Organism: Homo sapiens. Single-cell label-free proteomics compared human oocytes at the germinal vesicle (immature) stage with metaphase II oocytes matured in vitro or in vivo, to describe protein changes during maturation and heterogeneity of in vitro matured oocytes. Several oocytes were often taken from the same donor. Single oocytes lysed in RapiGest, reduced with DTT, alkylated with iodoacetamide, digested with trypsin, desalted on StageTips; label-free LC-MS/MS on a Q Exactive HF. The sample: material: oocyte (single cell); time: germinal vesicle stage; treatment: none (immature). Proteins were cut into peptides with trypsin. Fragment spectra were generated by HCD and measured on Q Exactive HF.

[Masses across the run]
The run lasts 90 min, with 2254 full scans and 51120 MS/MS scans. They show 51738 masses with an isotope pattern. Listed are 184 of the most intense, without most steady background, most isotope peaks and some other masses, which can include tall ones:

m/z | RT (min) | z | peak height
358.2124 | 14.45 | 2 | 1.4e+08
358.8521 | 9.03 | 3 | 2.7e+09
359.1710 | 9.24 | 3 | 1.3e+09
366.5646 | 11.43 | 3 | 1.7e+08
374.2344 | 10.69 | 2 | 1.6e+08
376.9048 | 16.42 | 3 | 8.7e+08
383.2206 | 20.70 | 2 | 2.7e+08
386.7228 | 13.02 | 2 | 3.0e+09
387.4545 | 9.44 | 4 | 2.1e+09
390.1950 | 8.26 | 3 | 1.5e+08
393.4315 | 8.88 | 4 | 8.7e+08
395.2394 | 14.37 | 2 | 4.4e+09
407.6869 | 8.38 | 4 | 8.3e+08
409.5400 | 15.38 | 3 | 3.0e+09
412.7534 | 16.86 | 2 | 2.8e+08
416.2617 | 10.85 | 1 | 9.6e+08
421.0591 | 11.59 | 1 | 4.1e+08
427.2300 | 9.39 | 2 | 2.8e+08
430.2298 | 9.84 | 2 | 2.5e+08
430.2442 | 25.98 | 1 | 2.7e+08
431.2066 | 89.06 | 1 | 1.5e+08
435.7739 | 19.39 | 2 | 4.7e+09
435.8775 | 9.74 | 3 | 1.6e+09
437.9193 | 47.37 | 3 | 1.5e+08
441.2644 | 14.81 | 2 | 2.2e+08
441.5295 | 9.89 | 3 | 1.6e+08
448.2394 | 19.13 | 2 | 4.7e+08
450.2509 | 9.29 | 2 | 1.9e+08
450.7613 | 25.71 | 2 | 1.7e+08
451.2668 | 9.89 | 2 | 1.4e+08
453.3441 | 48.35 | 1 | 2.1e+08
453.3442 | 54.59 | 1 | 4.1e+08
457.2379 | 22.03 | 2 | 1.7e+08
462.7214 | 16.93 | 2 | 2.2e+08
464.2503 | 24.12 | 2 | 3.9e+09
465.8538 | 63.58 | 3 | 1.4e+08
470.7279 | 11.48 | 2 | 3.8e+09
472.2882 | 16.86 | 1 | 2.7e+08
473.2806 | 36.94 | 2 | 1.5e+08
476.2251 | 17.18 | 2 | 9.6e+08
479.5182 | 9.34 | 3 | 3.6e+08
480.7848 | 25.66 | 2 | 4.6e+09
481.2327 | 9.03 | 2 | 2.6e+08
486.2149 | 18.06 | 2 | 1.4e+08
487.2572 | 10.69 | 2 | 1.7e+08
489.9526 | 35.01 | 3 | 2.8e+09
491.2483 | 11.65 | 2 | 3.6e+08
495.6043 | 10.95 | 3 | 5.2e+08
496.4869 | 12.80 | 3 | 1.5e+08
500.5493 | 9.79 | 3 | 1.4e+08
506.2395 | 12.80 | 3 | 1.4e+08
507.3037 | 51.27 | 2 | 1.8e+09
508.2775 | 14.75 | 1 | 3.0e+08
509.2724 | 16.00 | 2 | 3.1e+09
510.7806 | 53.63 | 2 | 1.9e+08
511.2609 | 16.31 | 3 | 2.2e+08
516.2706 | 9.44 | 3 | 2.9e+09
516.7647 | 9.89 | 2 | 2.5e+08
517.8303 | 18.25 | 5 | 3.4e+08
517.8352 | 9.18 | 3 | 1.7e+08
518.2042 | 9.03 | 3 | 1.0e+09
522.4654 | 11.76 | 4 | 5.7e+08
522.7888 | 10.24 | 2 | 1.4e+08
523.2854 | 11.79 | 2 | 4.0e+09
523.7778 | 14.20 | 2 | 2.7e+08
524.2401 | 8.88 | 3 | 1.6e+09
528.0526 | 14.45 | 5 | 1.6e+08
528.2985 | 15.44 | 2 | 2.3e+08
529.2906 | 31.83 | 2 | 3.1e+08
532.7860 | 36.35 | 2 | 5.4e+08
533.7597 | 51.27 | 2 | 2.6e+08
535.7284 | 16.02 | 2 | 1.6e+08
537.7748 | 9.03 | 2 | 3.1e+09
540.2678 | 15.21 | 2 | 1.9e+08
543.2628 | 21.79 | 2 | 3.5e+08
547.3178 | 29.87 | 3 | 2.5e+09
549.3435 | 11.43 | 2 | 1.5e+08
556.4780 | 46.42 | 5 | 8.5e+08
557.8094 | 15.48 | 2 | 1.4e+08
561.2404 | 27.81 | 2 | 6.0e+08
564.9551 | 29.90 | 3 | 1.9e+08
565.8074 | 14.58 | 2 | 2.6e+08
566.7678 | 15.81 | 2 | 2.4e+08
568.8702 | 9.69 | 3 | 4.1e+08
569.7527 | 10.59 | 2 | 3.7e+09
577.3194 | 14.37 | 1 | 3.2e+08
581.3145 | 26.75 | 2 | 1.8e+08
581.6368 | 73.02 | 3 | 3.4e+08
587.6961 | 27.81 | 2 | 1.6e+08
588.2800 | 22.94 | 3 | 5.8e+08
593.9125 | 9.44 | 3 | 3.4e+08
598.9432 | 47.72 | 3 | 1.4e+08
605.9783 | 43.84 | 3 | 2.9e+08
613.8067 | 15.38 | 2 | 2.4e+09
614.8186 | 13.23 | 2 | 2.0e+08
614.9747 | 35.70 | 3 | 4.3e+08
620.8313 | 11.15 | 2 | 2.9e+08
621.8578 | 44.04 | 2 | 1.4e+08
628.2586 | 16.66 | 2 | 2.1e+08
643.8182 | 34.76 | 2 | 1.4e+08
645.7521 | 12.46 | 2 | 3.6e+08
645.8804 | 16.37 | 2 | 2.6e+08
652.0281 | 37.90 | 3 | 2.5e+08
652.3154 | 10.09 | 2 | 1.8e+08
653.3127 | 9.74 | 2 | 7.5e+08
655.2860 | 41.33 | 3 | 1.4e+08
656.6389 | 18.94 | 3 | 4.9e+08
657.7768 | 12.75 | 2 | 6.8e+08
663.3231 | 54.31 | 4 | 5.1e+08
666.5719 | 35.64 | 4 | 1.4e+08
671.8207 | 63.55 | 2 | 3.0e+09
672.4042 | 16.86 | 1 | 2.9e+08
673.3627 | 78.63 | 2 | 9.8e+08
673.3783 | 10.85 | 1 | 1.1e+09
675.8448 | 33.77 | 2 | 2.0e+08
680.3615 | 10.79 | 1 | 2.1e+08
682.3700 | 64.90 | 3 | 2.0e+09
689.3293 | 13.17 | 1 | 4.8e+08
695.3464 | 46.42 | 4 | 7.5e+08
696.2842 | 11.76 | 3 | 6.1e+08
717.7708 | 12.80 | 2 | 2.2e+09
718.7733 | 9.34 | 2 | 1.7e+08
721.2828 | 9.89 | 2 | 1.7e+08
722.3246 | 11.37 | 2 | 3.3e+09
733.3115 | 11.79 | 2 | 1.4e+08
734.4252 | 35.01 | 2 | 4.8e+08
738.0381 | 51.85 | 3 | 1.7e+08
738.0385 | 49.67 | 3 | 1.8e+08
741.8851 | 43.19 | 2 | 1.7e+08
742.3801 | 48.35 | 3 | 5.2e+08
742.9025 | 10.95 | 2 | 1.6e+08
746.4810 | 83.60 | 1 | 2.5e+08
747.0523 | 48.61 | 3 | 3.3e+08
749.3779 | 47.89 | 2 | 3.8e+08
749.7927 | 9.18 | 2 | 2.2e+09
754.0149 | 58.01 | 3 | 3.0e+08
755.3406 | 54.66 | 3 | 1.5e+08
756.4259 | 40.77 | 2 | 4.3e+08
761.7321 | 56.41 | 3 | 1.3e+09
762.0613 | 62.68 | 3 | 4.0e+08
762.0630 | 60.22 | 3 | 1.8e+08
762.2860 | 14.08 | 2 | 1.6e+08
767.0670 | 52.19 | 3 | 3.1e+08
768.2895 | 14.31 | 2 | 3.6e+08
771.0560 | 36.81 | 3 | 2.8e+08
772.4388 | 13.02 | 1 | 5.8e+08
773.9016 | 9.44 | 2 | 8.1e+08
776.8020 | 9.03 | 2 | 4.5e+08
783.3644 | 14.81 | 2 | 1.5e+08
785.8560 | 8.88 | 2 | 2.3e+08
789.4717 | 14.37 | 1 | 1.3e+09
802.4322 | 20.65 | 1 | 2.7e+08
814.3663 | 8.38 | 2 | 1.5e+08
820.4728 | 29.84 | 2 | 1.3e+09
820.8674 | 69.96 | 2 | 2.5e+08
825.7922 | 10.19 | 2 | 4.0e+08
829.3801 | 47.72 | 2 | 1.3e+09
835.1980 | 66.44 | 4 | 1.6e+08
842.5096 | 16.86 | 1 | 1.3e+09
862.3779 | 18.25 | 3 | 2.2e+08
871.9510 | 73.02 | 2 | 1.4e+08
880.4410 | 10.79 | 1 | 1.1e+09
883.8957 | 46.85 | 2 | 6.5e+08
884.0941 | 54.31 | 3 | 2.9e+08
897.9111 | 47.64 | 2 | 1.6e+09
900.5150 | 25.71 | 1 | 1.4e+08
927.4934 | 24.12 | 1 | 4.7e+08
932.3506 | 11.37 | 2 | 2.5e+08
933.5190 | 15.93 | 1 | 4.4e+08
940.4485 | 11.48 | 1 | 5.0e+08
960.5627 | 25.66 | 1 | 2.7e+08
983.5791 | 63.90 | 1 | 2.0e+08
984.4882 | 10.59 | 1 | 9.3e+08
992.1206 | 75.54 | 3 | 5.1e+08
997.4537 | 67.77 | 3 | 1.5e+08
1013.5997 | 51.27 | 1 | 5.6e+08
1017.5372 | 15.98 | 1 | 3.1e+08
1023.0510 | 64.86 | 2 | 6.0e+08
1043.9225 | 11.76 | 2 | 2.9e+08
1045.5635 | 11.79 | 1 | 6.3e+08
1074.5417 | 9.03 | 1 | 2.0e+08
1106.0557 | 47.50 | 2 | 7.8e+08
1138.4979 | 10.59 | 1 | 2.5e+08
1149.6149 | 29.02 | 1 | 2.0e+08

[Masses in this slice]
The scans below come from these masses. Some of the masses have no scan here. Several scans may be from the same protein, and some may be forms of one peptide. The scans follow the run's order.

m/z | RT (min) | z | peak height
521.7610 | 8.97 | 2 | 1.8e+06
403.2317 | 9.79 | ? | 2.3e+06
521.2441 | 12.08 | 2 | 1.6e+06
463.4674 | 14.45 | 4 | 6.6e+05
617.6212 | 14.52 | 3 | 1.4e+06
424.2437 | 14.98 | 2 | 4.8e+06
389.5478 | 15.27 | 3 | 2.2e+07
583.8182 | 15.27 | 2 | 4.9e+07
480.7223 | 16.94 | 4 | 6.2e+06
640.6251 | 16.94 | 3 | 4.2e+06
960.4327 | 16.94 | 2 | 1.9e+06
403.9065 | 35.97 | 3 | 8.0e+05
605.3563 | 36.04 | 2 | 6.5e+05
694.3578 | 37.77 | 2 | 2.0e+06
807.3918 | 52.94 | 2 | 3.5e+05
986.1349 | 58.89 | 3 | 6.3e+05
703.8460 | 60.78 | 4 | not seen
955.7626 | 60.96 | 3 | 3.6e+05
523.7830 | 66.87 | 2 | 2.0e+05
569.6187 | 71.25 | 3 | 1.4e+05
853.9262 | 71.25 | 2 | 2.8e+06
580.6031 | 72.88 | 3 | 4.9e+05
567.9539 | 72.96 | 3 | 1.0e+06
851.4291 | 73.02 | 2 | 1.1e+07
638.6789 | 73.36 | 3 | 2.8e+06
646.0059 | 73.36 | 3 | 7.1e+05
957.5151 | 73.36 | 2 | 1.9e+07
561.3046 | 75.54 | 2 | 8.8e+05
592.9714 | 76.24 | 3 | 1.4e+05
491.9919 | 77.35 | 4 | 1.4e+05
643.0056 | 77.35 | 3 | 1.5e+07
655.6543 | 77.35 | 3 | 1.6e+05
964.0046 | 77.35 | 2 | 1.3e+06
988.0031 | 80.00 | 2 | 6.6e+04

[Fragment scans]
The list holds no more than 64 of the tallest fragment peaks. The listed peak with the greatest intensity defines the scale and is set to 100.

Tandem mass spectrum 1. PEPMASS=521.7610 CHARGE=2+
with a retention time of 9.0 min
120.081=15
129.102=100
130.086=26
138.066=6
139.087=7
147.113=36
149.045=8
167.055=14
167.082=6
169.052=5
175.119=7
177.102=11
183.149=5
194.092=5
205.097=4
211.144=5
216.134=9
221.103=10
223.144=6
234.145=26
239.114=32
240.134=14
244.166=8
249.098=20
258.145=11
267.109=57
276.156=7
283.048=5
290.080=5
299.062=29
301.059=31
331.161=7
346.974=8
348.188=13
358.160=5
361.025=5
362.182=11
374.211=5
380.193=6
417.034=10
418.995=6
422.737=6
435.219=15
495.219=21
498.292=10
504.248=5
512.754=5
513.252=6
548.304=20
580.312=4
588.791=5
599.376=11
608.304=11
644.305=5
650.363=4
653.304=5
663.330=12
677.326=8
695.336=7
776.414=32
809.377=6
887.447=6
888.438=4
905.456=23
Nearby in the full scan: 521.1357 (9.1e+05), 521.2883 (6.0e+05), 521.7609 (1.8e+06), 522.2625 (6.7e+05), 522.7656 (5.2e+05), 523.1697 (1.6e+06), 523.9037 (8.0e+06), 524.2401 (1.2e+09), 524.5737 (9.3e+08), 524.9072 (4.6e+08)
Ranking:
#1 HELDLSNSK, firm, 99%
Peak labels: 147.113 [y1], 234.145 [y2], 348.188 [y3], 435.219 [y4], 548.304 [y5], 663.330 [y6], 776.414 [y7], 905.456 [y8], 267.109 [b2], 380.193 [b3], 495.219 [b4], 608.304 [b5], 695.336 [b6], 809.377 [b7], 129.102 [y1-H2O], 130.086 [y1-NH3], 216.134 [y2-H2O], 331.161 [y3-NH3], 887.447 [y8-H2O], 888.438 [y8-NH3], 249.098 [b2-H2O], 362.182 [b3-H2O], 677.326 [b6-H2O], 239.114 [a2], 580.312 [a5], 512.754 [prec-H2O++], 513.252 [prec-NH3++], 358.160 [int(ELD)]

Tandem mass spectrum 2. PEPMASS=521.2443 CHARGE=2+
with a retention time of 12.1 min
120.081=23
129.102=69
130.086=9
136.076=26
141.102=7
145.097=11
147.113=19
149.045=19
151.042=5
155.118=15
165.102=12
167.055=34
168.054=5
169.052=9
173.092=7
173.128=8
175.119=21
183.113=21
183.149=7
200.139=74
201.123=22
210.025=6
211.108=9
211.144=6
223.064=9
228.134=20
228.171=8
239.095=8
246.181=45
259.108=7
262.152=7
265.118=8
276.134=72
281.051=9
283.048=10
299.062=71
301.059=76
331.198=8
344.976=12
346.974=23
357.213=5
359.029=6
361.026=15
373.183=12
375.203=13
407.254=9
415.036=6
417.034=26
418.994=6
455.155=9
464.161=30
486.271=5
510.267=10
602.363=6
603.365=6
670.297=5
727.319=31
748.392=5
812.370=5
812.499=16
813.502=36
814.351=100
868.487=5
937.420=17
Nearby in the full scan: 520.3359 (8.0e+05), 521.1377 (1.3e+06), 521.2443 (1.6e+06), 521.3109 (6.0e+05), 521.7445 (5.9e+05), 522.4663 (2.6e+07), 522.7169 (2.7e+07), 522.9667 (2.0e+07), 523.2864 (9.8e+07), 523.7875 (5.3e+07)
Ranking:
#1 NLSGC(cam)SFTR, firm, 99%
Peak labels: 175.119 [y1], 510.267 [y4], 670.297 [y5], 727.319 [y6], 814.351 [y7], 228.134 [b2], 211.108 [b2-NH3], 200.139 [a2], 120.081 [imm F]

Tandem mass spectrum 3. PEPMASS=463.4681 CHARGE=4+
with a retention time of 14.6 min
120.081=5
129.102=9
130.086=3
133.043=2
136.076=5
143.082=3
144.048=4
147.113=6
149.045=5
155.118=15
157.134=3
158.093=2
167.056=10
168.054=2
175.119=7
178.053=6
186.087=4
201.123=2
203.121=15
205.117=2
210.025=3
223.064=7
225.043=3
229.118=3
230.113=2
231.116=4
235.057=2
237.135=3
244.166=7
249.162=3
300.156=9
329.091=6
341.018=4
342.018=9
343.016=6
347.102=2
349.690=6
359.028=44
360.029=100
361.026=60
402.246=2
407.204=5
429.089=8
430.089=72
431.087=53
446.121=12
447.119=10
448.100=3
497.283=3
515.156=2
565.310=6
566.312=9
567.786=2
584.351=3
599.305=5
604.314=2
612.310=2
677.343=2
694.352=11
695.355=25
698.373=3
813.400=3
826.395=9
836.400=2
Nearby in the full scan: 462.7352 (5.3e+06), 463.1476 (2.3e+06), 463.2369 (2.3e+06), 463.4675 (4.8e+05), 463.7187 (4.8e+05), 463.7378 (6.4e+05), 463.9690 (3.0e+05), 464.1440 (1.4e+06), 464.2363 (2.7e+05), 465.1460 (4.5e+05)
Ranking:
#1 EGC(cam)GELANALSHN(deam)HNVK, good, 85%
#2 EGC(cam)GELANALSHNHN(deam)VK, speculative, 5%
The fragments leave the site open.
Peak labels, taking the likeliest candidate: 147.113 [y1], 497.283 [y4], 612.310 [y5], 836.400 [y7], 567.786 [y10++], 347.102 [b3], 129.102 [y1-H2O], 130.086 [y1-NH3], 329.091 [b3-H2O], 515.156 [b5-H2O], 133.043 [imm C(cam)]

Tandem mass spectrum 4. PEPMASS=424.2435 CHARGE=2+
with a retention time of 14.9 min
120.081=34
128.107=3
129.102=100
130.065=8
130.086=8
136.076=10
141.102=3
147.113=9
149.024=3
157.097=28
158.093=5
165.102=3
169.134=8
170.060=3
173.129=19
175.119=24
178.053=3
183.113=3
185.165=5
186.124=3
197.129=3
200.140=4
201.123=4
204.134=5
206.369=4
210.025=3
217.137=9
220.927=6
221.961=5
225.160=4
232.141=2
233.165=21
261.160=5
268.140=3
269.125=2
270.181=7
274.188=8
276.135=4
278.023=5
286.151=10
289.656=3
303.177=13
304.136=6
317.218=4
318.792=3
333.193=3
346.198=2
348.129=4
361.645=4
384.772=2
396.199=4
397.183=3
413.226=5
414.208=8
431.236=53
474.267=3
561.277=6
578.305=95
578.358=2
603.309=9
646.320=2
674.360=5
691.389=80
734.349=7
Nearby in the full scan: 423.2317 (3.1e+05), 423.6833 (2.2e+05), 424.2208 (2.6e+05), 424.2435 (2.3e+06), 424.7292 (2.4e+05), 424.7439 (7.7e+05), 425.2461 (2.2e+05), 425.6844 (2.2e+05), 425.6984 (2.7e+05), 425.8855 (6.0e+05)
Ranking:
#1 GVLFQQR, firm, 98%
Peak labels: 175.119 [y1], 303.177 [y2], 431.236 [y3], 578.305 [y4], 289.656 [y4++], 691.389 [y5], 346.198 [y5++], 157.097 [b2], 270.181 [b3], 158.093 [y1-NH3], 286.151 [y2-NH3], 413.226 [y3-H2O], 414.208 [y3-NH3], 561.277 [y4-NH3], 674.360 [y5-NH3], 129.102 [a2], 233.165 [int(LF-CO)], 261.160 [int(LF)], 276.135 [int(FQ)], 120.081 [imm F]

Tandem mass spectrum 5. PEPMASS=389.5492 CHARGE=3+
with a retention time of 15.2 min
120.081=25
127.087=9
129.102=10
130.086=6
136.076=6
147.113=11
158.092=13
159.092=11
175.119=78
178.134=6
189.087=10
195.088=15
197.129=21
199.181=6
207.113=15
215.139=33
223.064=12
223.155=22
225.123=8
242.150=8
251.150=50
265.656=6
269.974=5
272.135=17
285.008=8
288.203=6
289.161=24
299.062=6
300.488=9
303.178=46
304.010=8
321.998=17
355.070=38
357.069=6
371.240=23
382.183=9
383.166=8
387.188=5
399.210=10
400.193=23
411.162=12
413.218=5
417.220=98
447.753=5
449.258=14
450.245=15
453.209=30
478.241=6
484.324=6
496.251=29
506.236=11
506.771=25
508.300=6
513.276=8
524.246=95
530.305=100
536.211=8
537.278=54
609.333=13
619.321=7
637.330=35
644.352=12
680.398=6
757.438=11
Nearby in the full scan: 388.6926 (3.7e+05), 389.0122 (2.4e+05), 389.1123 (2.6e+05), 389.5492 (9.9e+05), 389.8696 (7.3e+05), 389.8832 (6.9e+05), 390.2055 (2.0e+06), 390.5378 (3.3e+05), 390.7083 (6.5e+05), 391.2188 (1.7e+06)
Ranking:
#1 HLSDALLQNR, firm, 99%
Peak labels: 175.119 [y1], 289.161 [y2], 417.220 [y3], 530.305 [y4], 265.656 [y4++], 251.150 [b2], 453.209 [b4], 524.246 [b5], 637.330 [b6], 158.092 [y1-NH3], 272.135 [y2-NH3], 399.210 [y3-H2O], 400.193 [y3-NH3], 513.276 [y4-NH3], 506.771 [y9-NH3++], 506.236 [b5-H2O], 619.321 [b6-H2O], 223.155 [a2], 496.251 [a5], 609.333 [a6], 242.150 [int(LQ)], 387.188 [int(LSDA)]

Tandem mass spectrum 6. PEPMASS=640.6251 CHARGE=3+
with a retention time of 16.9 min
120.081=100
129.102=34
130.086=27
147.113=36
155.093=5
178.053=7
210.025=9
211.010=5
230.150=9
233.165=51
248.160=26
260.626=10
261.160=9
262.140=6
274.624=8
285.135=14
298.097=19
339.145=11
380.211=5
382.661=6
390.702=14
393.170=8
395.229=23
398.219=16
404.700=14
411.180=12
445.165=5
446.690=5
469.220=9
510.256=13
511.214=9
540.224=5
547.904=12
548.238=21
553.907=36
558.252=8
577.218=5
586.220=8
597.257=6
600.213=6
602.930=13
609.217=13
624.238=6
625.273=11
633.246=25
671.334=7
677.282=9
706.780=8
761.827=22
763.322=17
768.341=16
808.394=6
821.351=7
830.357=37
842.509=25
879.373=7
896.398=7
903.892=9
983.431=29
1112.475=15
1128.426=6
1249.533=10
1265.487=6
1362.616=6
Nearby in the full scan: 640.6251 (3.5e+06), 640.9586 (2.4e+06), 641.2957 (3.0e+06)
Ranking:
#1 LFHC(cam)LHESQEEDFTK, firm, 99%
Peak labels: 147.113 [y1], 248.160 [y2], 395.229 [y3], 510.256 [y4], 768.341 [y6], 896.398 [y7], 983.431 [y8], 1112.475 [y9], 1249.533 [y10], 625.273 [y10++], 1362.616 [y11], 761.827 [y12++], 830.357 [y13++], 553.907 [y13+++], 903.892 [y14++], 602.930 [y14+++], 261.160 [b2], 398.219 [b3], 558.252 [b4], 671.334 [b5], 808.394 [b6], 404.700 [b6++], 469.220 [b7++], 763.322 [b12++], 129.102 [y1-H2O], 130.086 [y1-NH3], 230.150 [y2-H2O], 879.373 [y7-NH3], 821.351 [y13-H2O++], 380.211 [b3-H2O], 233.165 [a2], 285.135 [int(FH)], 298.097 [int(HC(cam))], 411.180 [int(HC(cam)L)], 445.165 [int(FHC(cam))], 540.224 [int(C(cam)LHE)], 548.238 [int(HC(cam)LH)], 120.081 [imm F]

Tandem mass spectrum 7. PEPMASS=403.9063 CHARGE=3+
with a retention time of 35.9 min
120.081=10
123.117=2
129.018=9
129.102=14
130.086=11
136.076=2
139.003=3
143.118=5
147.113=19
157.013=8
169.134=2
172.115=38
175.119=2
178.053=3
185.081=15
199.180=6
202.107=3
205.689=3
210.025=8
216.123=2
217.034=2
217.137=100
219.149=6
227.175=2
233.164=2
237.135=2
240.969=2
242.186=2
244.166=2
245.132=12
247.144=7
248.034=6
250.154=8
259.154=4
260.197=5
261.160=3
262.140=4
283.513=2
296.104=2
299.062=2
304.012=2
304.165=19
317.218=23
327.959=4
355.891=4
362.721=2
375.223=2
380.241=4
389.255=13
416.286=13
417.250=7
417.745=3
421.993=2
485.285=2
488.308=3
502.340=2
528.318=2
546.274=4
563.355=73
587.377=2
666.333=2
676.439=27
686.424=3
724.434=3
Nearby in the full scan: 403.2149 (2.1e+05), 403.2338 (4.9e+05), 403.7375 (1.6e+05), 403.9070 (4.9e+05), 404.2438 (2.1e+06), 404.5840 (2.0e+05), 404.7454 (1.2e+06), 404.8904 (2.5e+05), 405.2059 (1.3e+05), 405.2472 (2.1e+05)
Ranking:
#1 MLLQHVLLDK, firm, 99%
Peak labels: 147.113 [y1], 262.140 [y2], 375.223 [y3], 488.308 [y4], 587.377 [y5], 724.434 [y6], 362.721 [y6++], 245.132 [b2], 129.102 [y1-H2O], 130.086 [y1-NH3], 417.745 [y7-H2O++], 217.137 [a2]

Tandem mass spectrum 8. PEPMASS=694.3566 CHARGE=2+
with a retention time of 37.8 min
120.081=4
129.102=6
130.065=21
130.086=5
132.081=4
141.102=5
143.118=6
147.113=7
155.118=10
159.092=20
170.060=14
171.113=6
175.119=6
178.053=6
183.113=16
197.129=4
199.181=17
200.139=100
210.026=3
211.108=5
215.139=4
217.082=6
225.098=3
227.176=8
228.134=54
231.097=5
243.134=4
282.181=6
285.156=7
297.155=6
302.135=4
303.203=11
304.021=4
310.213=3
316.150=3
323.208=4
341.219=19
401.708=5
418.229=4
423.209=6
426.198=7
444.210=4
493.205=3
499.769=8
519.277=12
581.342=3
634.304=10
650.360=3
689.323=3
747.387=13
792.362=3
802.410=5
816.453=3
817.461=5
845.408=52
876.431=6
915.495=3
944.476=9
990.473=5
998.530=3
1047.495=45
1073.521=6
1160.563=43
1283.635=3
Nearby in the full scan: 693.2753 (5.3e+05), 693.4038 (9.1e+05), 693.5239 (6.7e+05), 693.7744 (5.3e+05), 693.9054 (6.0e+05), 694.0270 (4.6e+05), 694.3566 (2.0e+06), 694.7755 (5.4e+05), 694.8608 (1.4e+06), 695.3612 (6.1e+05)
Ranking:
#1 NLLGNELDTDGVK, firm, 99%
Peak labels: 147.113 [y1], 303.203 [y3], 418.229 [y4], 519.277 [y5], 634.304 [y6], 747.387 [y7], 876.431 [y8], 990.473 [y9], 1047.495 [y10], 228.134 [b2], 341.219 [b3], 129.102 [y1-H2O], 130.086 [y1-NH3], 211.108 [b2-NH3], 323.208 [b3-H2O], 200.139 [a2], 143.118 [int(LG-CO)], 171.113 [int(LG)], 199.181 [int(LL-CO)], 215.139 [int(EL-CO)], 217.082 [int(DT)], 227.176 [int(LL)], 243.134 [int(EL)], 285.156 [int(LGN)]

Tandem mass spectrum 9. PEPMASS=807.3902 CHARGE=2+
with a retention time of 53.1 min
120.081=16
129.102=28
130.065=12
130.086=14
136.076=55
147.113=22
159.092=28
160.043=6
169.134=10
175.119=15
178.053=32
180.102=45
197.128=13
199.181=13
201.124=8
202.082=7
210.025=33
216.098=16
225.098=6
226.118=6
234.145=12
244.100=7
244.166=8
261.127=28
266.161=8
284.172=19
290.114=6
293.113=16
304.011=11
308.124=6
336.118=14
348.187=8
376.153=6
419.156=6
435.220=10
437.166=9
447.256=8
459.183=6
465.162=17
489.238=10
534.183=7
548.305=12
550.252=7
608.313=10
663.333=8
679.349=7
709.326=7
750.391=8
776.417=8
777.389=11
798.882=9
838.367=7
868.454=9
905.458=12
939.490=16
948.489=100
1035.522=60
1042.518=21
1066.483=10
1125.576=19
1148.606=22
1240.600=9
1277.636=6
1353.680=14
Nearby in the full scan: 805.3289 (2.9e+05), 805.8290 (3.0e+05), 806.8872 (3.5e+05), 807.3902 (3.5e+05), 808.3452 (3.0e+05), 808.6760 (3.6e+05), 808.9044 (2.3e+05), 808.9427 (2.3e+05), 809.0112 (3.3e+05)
Against scan 1, the neutral mass is about 571.26 Da heavier. Recurring here: scan 1's y1, y2, y3, y4, y5, y6, y7 and y8. Moved by the same mass: that scan's b2 to 838.367 (b7 here), b4 to 1066.483 (b9 here).
Ranking:
#1 TNENLHELDLSNSK, firm, 99%
Peak labels: 147.113 [y1], 234.145 [y2], 348.187 [y3], 435.220 [y4], 548.305 [y5], 663.333 [y6], 776.417 [y7], 905.458 [y8], 1042.518 [y9], 216.098 [b2], 459.183 [b4], 709.326 [b6], 838.367 [b7], 1066.483 [b9], 129.102 [y1-H2O], 130.086 [y1-NH3], 798.882 [prec-NH3++]

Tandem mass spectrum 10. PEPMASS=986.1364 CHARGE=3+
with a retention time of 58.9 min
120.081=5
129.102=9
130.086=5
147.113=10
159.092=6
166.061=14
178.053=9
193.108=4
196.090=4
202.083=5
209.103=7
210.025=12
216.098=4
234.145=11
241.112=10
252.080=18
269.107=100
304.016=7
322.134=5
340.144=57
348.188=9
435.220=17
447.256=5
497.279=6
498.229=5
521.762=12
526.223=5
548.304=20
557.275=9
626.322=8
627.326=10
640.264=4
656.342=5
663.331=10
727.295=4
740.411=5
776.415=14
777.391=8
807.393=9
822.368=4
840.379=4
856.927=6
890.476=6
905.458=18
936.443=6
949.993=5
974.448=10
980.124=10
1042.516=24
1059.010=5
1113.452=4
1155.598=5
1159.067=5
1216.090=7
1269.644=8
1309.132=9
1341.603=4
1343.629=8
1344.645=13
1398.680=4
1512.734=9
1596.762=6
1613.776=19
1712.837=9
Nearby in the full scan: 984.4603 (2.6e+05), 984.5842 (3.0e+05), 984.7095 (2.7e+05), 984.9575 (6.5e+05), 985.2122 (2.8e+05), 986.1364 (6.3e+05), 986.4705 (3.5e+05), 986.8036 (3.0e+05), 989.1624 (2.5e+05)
Relative to scan 9, the neutral mass is about 1342.62 Da heavier. Recurring here: that scan's y2, y3, y4, y5, y6, y7, y8 and y9.
Ranking:
#1 MHAWNSICSTLVTNENLHELDLSNSK, firm, 99%
Peak labels: 147.113 [y1], 234.145 [y2], 348.188 [y3], 435.220 [y4], 548.304 [y5], 663.331 [y6], 776.415 [y7], 905.458 [y8], 1042.516 [y9], 521.762 [y9++], 1155.598 [y10], 1269.644 [y11], 1398.680 [y12], 1512.734 [y13], 1613.776 [y14], 807.393 [y14++], 1712.837 [y15], 856.927 [y15++], 1059.010 [y19++], 1159.067 [y21++], 1216.090 [y22++], 1309.132 [y23++], 1344.645 [y24++], 269.107 [b2], 340.144 [b3], 526.223 [b4], 640.264 [b5], 727.295 [b6], 840.379 [b7], 1343.629 [b12], 129.102 [y1-H2O], 130.086 [y1-NH3], 626.322 [y11-H2O++], 1596.762 [y14-NH3], 322.134 [b3-H2O], 822.368 [b7-H2O], 1113.452 [b10-H2O], 241.112 [a2], 498.229 [a4], 980.124 [prec-H2O+++], 202.083 [int(NS)], 209.103 [int(HA)], 216.098 [int(TN)], 159.092 [imm W]

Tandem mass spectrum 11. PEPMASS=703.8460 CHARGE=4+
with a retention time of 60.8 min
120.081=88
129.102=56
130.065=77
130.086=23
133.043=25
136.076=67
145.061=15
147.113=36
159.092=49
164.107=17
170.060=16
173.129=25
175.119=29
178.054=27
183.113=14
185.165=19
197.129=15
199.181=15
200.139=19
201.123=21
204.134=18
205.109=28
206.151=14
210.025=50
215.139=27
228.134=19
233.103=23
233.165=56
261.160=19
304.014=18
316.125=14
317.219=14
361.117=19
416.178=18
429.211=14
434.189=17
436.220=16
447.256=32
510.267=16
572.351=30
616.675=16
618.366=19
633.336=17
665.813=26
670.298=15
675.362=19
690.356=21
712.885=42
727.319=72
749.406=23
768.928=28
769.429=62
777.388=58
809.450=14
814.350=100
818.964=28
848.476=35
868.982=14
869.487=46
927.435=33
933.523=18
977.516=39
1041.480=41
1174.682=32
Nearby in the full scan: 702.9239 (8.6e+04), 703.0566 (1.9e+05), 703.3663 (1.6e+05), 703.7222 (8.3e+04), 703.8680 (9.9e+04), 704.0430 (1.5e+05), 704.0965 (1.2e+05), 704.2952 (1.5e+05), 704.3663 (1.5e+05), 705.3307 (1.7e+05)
Compared with scan 2, the neutral mass is about 1770.88 Da heavier. The peaks in common include scan 2's y1, y4, y5, y6 and y7.
Ranking:
#1 FLC(cam)EALGRPDGNLQSLNLSGC(cam)SFTR, good, 90%
Peak labels: 175.119 [y1], 510.267 [y4], 670.298 [y5], 727.319 [y6], 814.350 [y7], 927.435 [y8], 1041.480 [y9], 261.160 [b2], 665.813 [b12++], 233.165 [a2], 361.117 [int(C(cam)EA)], 120.081 [imm F], 133.043 [imm C(cam)]
Probably mixed in: SGGNLEVMGLMLGK, 2+, precursor 703.36. Ions: 145.061 [b2], 147.113 [y1], 204.134 [y2], 316.125 [b4], 317.219 [y3], 429.211 [b5], 618.366 [y6], 749.406 [y7], 848.476 [y8], 977.516 [y9]

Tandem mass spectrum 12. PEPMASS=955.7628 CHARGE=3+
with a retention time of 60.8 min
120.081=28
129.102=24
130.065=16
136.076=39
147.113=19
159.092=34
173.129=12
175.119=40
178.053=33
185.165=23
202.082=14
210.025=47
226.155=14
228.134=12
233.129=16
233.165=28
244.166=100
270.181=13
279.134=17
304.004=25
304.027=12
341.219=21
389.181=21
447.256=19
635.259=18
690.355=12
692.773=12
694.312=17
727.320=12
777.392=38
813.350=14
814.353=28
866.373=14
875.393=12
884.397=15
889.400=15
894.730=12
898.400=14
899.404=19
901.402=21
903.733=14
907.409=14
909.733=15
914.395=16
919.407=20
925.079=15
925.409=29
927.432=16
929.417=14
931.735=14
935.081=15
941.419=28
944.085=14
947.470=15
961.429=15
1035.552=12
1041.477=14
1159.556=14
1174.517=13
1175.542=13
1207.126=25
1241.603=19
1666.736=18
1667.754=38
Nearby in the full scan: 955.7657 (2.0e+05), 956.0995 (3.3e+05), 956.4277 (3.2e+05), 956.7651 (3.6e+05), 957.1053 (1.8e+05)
Ranking:
#1 FLC(cam)EALGRPDGNLQSLNLSGC(cam)SFTR, carrying an iron(III) ion in place of three protons (+52.911 Da) at an undetermined site, tentative, 40%
Peak labels: 175.119 [y1], 727.320 [y6], 814.353 [y7], 927.432 [y8], 1041.477 [y9], 1241.603 [y11], 947.470 [b8], 635.259 [b11++], 233.165 [a2], 120.081 [imm F]

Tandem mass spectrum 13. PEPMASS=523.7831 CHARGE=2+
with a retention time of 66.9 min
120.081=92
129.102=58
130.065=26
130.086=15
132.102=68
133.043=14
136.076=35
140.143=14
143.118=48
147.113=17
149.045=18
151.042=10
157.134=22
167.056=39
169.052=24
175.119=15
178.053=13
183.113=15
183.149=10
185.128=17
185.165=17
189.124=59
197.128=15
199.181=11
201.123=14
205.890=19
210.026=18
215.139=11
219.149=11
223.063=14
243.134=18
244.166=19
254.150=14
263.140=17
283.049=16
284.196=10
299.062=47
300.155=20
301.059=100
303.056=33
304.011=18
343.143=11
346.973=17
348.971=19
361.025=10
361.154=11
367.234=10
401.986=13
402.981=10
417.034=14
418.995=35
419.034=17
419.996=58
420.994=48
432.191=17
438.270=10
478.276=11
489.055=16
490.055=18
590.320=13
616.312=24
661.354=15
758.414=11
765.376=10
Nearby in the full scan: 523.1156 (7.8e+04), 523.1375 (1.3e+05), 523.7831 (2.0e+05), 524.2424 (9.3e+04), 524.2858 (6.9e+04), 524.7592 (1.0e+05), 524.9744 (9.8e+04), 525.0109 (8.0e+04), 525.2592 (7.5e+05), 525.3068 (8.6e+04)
Ranking:
#1 ALC(cam)SLAIEGL, firm, 99%
Peak labels: 132.102 [y1], 189.124 [y2], 185.128 [b2], 432.191 [b4], 616.312 [b6], 300.155 [y3-H2O], 157.134 [a2], 133.043 [imm C(cam)]

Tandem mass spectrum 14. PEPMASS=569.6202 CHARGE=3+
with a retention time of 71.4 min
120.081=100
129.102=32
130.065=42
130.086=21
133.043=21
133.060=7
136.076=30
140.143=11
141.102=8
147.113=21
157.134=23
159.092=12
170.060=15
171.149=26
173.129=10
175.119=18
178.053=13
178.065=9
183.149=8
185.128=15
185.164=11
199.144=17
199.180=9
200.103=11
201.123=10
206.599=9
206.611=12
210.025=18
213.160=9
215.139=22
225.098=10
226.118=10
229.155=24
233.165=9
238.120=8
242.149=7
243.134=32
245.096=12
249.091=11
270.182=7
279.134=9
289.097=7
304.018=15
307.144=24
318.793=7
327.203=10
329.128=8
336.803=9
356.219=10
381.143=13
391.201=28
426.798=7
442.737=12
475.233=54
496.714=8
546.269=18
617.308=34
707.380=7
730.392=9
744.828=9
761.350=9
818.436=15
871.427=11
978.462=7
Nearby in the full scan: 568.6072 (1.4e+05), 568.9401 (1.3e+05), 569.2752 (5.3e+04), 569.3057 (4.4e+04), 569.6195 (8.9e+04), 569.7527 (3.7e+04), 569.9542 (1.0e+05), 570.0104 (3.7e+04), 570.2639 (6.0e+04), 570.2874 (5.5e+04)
Ranking:
#1 LELWFC(cam)QLAAPAC(cam)K, firm, 99%
Peak labels: 147.113 [y1], 307.144 [y2], 475.233 [y4], 238.120 [y4++], 546.269 [y5], 617.308 [y6], 730.392 [y7], 243.134 [b2], 356.219 [b3], 129.102 [y1-H2O], 130.086 [y1-NH3], 215.139 [a2], 329.128 [int(PAC(cam))], 120.081 [imm F], 133.043 [imm C(cam)], 159.092 [imm W]

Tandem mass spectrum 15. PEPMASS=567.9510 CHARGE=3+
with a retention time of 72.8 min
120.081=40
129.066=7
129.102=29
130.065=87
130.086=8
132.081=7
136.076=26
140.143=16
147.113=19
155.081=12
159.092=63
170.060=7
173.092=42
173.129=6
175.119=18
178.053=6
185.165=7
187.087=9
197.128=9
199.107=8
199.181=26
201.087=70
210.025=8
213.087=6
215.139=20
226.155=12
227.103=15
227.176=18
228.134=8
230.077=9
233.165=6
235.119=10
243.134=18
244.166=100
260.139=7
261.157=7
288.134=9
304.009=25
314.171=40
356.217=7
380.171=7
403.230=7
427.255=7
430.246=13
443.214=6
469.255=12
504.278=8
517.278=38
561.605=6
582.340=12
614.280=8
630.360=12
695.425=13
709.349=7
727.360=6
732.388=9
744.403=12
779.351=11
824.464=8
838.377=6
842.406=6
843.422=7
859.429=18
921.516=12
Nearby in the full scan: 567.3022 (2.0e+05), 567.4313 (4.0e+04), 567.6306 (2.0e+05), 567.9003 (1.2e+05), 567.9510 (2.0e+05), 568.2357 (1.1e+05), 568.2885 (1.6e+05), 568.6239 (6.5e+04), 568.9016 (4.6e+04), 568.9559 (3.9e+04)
Ranking:
#1 AELLETWDNISWPK, good, 90%
Peak labels: 147.113 [y1], 244.166 [y2], 430.246 [y3], 517.278 [y4], 630.360 [y5], 744.403 [y6], 859.429 [y7], 201.087 [b2], 314.171 [b3], 427.255 [b4], 843.422 [b7], 129.102 [y1-H2O], 130.086 [y1-NH3], 226.155 [y2-H2O], 842.406 [y7-NH3], 173.092 [a2], 199.181 [int(LL-CO)], 215.139 [int(EL-CO)], 227.176 [int(LL)], 228.134 [int(NI)], 230.077 [int(DN)], 243.134 [int(EL)], 260.139 [int(TW-CO)], 288.134 [int(TW)], 356.217 [int(ELL)], 159.092 [imm W]

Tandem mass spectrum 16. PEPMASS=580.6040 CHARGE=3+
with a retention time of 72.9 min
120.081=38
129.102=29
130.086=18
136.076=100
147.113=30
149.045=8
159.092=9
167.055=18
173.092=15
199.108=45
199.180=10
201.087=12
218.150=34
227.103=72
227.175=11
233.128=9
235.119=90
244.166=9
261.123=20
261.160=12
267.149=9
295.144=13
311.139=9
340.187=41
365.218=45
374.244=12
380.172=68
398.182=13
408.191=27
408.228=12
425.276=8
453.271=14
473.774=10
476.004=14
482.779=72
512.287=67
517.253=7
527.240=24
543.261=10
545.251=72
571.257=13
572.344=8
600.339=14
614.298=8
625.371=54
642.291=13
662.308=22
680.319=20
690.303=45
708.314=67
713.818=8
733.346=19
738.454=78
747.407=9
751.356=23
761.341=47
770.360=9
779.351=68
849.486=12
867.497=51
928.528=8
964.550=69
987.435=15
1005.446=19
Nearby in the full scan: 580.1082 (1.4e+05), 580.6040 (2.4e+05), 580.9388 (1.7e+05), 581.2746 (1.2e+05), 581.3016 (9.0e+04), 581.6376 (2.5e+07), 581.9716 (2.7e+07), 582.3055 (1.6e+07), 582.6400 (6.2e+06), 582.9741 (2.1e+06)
Ranking: none found

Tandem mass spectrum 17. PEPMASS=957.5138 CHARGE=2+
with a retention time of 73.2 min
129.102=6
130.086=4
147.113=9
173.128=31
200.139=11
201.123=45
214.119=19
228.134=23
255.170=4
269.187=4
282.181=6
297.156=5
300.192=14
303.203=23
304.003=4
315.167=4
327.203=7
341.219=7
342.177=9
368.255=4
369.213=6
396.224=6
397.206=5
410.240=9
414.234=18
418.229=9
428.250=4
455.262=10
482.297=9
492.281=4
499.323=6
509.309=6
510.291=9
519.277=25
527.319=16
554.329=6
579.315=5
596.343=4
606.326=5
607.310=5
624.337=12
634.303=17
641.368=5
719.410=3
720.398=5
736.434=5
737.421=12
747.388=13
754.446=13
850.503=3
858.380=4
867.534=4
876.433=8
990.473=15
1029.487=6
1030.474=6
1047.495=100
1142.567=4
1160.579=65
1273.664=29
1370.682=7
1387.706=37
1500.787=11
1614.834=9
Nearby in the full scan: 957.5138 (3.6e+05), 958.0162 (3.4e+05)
Against scan 8, this peptide measures about 526.31 Da heavier. Shared peaks include scan 8's y3, y4, y5, y6, y7, y8, y9 and y10. Moved by the same mass: that scan's b2 to 754.446 (b7 here), b3 to 867.534 (b8 here).
Ranking:
#1 SLVNLNLLGNELDTDGVK, firm, 99%
Peak labels: 147.113 [y1], 303.203 [y3], 418.229 [y4], 519.277 [y5], 634.303 [y6], 747.388 [y7], 876.433 [y8], 990.473 [y9], 1047.495 [y10], 1160.579 [y11], 1273.664 [y12], 1387.706 [y13], 1500.787 [y14], 1614.834 [y15], 201.123 [b2], 300.192 [b3], 414.234 [b4], 527.319 [b5], 641.368 [b6], 754.446 [b7], 867.534 [b8], 129.102 [y1-H2O], 130.086 [y1-NH3], 1029.487 [y10-H2O], 1030.474 [y10-NH3], 1142.567 [y11-H2O], 1370.682 [y13-NH3], 282.181 [b3-H2O], 396.224 [b4-H2O], 397.206 [b4-NH3], 509.309 [b5-H2O], 510.291 [b5-NH3], 624.337 [b6-NH3], 736.434 [b7-H2O], 737.421 [b7-NH3], 850.503 [b8-NH3], 173.128 [a2], 499.323 [a5], 200.139 [int(NL-CO)], 214.119 [int(VN)], 228.134 [int(NL)], 327.203 [int(LVN)], 341.219 [int(LNL)], 342.177 [int(NLN)], 455.262 [int(NLNL)]

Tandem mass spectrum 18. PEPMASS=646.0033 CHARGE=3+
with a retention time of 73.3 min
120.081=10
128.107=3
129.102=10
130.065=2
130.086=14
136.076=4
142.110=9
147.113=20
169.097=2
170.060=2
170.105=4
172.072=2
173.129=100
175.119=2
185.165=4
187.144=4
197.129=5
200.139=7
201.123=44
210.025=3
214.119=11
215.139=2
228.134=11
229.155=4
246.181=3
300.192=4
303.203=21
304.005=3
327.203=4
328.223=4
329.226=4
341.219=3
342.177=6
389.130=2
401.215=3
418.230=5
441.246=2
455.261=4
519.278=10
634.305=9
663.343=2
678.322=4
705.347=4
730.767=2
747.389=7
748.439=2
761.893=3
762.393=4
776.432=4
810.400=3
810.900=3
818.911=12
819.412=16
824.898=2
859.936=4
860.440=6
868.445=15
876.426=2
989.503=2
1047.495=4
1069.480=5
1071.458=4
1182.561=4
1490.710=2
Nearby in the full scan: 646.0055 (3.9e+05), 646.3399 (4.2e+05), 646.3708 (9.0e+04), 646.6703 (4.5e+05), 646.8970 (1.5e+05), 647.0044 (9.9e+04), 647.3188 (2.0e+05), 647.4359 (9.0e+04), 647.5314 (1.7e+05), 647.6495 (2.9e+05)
Ranking: unassigned

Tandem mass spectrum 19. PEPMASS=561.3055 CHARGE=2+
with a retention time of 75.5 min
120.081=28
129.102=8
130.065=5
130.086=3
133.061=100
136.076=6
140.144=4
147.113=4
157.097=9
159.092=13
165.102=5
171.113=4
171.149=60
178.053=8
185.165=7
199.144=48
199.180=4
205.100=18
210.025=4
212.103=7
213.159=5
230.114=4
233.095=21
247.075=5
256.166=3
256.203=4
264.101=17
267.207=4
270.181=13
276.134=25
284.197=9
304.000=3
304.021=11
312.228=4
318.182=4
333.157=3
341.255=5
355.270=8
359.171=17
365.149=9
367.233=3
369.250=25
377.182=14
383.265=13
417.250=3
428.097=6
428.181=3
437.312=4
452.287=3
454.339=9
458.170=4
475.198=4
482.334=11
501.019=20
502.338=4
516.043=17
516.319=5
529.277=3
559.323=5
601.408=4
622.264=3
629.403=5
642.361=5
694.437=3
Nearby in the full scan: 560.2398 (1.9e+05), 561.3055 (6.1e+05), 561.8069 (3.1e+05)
Ranking:
#1 VVLGIFQTMN, firm, 99%
Peak labels: 133.061 [y1], 264.101 [y2], 365.149 [y3], 199.144 [b2], 312.228 [b3], 369.250 [b4], 482.334 [b5], 629.403 [b6], 247.075 [y2-NH3], 475.198 [y4-H2O], 622.264 [y5-H2O], 171.149 [a2], 341.255 [a4], 454.339 [a5], 601.408 [a6], 171.113 [int(LG)], 185.165 [int(VL-CO)], 205.100 [int(TM-CO)], 212.103 [int(QT-H2O)], 213.159 [int(VL)], 230.114 [int(QT)], 233.095 [int(TM)], 270.181 [int(VLG)], 276.134 [int(FQ)], 284.197 [int(LGI)], 318.182 [int(GIF)], 359.171 [int(FQT-H2O)], 377.182 [int(FQT)], 383.265 [int(VLGI)], 120.081 [imm F]

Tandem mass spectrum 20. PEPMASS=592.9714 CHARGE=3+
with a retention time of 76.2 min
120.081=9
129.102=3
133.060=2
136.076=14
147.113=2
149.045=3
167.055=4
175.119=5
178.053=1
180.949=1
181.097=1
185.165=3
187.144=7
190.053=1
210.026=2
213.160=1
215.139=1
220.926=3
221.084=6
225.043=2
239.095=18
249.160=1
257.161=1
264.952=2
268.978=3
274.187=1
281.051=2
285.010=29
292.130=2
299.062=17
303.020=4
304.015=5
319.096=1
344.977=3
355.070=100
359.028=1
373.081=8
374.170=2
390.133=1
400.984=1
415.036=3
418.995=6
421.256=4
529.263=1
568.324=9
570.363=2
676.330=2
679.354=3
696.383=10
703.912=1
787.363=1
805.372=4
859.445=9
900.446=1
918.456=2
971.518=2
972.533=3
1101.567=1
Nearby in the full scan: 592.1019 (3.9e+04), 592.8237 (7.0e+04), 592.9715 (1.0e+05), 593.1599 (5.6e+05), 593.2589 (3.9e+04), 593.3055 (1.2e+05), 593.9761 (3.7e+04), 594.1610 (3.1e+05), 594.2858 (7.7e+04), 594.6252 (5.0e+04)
Ranking:
#1 DKTSPFELYQFFVR, firm, 99%
Peak labels: 175.119 [y1], 274.187 [y2], 421.256 [y3], 568.324 [y4], 696.383 [y5], 859.445 [y6], 972.533 [y7], 1101.567 [y8], 529.263 [b5], 676.330 [b6], 805.372 [b7], 918.456 [b8], 257.161 [y2-NH3], 679.354 [y5-NH3], 787.363 [b7-H2O], 900.446 [b8-H2O], 374.170 [int(PFE)], 120.081 [imm F], 136.076 [imm Y]

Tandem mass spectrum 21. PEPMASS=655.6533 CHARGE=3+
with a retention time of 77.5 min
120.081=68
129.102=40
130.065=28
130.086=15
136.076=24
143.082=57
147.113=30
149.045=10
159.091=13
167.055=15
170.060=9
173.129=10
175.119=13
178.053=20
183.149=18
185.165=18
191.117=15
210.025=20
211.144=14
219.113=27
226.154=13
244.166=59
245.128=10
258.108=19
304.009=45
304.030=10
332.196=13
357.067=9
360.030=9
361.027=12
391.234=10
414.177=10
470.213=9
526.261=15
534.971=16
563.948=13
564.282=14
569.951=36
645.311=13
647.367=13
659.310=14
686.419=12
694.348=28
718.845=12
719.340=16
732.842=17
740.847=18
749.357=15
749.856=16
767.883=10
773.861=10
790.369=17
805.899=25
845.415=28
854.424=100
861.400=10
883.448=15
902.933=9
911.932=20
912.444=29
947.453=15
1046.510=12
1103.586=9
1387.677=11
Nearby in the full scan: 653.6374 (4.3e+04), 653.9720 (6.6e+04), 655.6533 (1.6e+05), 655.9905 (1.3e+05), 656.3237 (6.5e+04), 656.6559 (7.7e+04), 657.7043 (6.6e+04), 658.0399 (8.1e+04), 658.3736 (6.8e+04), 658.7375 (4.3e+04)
Ranking:
#1 AADPLNLSFLLDEHFPK, carrying a calcium ion in place of two protons (+37.947 Da) at an undetermined site, good, 90%
Peak labels: 147.113 [y1], 244.166 [y2], 391.234 [y3], 749.357 [y12++], 805.899 [y13++], 854.424 [y14++], 569.951 [y14+++], 911.932 [y15++], 947.453 [y16++], 143.082 [b2], 258.108 [b3], 861.400 [b15++], 129.102 [y1-H2O], 130.086 [y1-NH3], 226.154 [y2-H2O], 740.847 [y12-NH3++], 845.415 [y14-H2O++], 902.933 [y15-H2O++], 564.282 [b6-H2O], 912.444 [b9-NH3], 183.149 [int(PL-CO)], 211.144 [int(PL)], 245.128 [int(FP)], 414.177 [int(EHF)], 120.081 [imm F], 749.856 [y12++ 13C]

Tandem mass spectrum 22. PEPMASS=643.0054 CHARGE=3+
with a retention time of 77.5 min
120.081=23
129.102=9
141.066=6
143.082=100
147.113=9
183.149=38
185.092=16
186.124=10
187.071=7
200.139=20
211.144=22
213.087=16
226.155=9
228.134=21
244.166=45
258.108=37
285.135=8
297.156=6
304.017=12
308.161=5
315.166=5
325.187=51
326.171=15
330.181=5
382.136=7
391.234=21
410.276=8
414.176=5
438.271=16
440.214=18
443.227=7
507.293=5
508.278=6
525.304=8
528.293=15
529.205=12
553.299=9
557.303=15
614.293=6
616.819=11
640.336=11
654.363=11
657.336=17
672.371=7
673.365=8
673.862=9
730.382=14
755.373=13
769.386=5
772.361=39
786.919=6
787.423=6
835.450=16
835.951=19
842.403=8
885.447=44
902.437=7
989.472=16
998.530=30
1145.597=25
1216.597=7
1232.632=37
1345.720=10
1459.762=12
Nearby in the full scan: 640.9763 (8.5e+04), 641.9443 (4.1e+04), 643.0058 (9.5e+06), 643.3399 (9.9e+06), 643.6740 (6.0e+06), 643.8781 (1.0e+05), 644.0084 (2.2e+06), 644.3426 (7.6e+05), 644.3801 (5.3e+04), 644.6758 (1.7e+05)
Against scan 21, this peptide measures about 37.94 Da lighter. The peaks in common include that scan's b2, b3, y1, y2 and y3. Shifted by that mass, divided by the ion's charge: that scan's y12++ to 730.382, y13++ to 786.919, y14++ to 835.450, y14+++ to 557.303.
Ranking:
#1 AADPLNLSFLLDEHFPK, firm, 99%
Peak labels: 147.113 [y1], 244.166 [y2], 391.234 [y3], 528.293 [y4], 657.336 [y5], 772.361 [y6], 885.447 [y7], 443.227 [y7++], 998.530 [y8], 1145.597 [y9], 1232.632 [y10], 616.819 [y10++], 1345.720 [y11], 673.365 [y11++], 1459.762 [y12], 730.382 [y12++], 786.919 [y13++], 835.450 [y14++], 557.303 [y14+++], 143.082 [b2], 258.108 [b3], 129.102 [y1-H2O], 226.155 [y2-H2O], 183.149 [int(PL-CO)], 185.092 [int(DP-CO)], 187.071 [int(AD)], 200.139 [int(LN-CO)], 211.144 [int(PL)], 213.087 [int(DP)], 228.134 [int(LN)], 285.135 [int(HF)], 297.156 [int(NLS-H2O)], 315.166 [int(NLS)], 325.187 [int(PLN)], 326.171 [int(DPL)], 382.136 [int(DEH)], 414.176 [int(EHF)], 438.271 [int(PLNL)], 440.214 [int(DPLN)], 525.304 [int(PLNLS)], 529.205 [int(DEHF)], 672.371 [int(PLNLSF)], 120.081 [imm F], 673.862 [y11++ 13C], 787.423 [y13++ 13C], 835.951 [y14++ 13C]

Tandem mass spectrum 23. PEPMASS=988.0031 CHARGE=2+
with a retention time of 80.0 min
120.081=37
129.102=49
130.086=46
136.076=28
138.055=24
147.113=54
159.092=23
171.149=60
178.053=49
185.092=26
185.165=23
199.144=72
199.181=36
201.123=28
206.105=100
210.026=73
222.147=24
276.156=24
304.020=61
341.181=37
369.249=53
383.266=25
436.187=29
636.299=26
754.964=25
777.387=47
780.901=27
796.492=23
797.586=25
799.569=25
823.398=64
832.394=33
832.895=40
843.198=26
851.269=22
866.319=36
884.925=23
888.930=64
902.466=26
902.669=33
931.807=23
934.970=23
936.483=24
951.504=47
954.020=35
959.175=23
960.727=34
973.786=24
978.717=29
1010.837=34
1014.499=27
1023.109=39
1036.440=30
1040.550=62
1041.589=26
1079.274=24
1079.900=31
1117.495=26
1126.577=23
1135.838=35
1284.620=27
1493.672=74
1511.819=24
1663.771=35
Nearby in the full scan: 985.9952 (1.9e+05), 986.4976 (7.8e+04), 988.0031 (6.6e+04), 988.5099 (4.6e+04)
Ranking: no reliable match

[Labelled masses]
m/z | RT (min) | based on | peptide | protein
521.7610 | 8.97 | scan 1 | HELDLSNSK | NLRP13
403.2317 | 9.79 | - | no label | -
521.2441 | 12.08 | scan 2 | NLSGC(cam)SFTR | NLRP13
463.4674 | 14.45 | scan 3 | EGC(cam)GELANALSHN(deam)HNVK (site uncertain) | NLRP13
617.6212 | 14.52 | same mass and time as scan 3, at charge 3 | EGC(cam)GELANALSHN(deam)HNVK (site uncertain) | NLRP13
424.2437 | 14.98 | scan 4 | GVLFQQR | NLRP13
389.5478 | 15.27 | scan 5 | HLSDALLQNR | NLRP13
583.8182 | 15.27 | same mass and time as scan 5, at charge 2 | HLSDALLQNR | NLRP13
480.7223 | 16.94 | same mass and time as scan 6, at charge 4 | LFHC(cam)LHESQEEDFTK | NLRP13
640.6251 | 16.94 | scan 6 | LFHC(cam)LHESQEEDFTK | NLRP13
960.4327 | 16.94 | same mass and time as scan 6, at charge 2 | LFHC(cam)LHESQEEDFTK | NLRP13
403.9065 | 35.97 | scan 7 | MLLQHVLLDK | NLRP13
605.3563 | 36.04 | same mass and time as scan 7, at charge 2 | MLLQHVLLDK | NLRP13
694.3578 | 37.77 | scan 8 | NLLGNELDTDGVK | NLRP13
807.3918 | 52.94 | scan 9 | TNENLHELDLSNSK | NLRP13
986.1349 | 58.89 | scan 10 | MHAWNSICSTLVTNENLHELDLSNSK | NLRP13
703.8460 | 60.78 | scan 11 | FLC(cam)EALGRPDGNLQSLNLSGC(cam)SFTR | NLRP13
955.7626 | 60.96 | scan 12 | FLC(cam)EALGRPDGNLQSLNLSGC(cam)SFTR + an iron(III) ion in place of three protons (+52.911 Da) (site open) (only a guess) | NLRP13, if the peptide is right
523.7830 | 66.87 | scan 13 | ALC(cam)SLAIEGL | NLRP13
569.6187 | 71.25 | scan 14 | LELWFC(cam)QLAAPAC(cam)K | NLRP13
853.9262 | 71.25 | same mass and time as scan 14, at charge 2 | LELWFC(cam)QLAAPAC(cam)K | NLRP13
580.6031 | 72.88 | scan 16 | no label | -
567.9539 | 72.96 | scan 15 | AELLETWDNISWPK | NLRP13
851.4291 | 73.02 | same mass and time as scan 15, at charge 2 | AELLETWDNISWPK | NLRP13
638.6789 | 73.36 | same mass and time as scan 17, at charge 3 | SLVNLNLLGNELDTDGVK | NLRP13
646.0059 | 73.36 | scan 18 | no label | -
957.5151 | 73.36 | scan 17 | SLVNLNLLGNELDTDGVK | NLRP13
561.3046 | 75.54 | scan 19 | VVLGIFQTMN | NLRP13
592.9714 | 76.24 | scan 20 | DKTSPFELYQFFVR | YARS2
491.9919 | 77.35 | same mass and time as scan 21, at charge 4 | AADPLNLSFLLDEHFPK and a calcium ion in place of two protons (+37.947 Da), position not fixed by the fragments | NLRP13
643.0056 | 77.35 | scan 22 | AADPLNLSFLLDEHFPK | NLRP13
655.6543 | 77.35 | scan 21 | AADPLNLSFLLDEHFPK plus a calcium ion in place of two protons (+37.947 Da), site not determined | NLRP13
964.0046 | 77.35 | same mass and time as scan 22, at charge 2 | AADPLNLSFLLDEHFPK | NLRP13
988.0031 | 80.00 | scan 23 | no label | -

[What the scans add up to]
- Scans 1, 2, 3, 4, 5, 6, 7, 8, 9, 10, 11, 13, 14, 15, 17, 19, 21 and 22: 17 peptides of NACHT, LRR and PYD domains-containing protein 13 (NLRP13, Q86W25). These scans cover residues 62-78, 84-93, 186-199, 255-261, 482-491, 568-577, 638-652, 712-737, 872-895, 914-955 and 1009-1026 of its 1043 residues. Scan 12 may belong here too.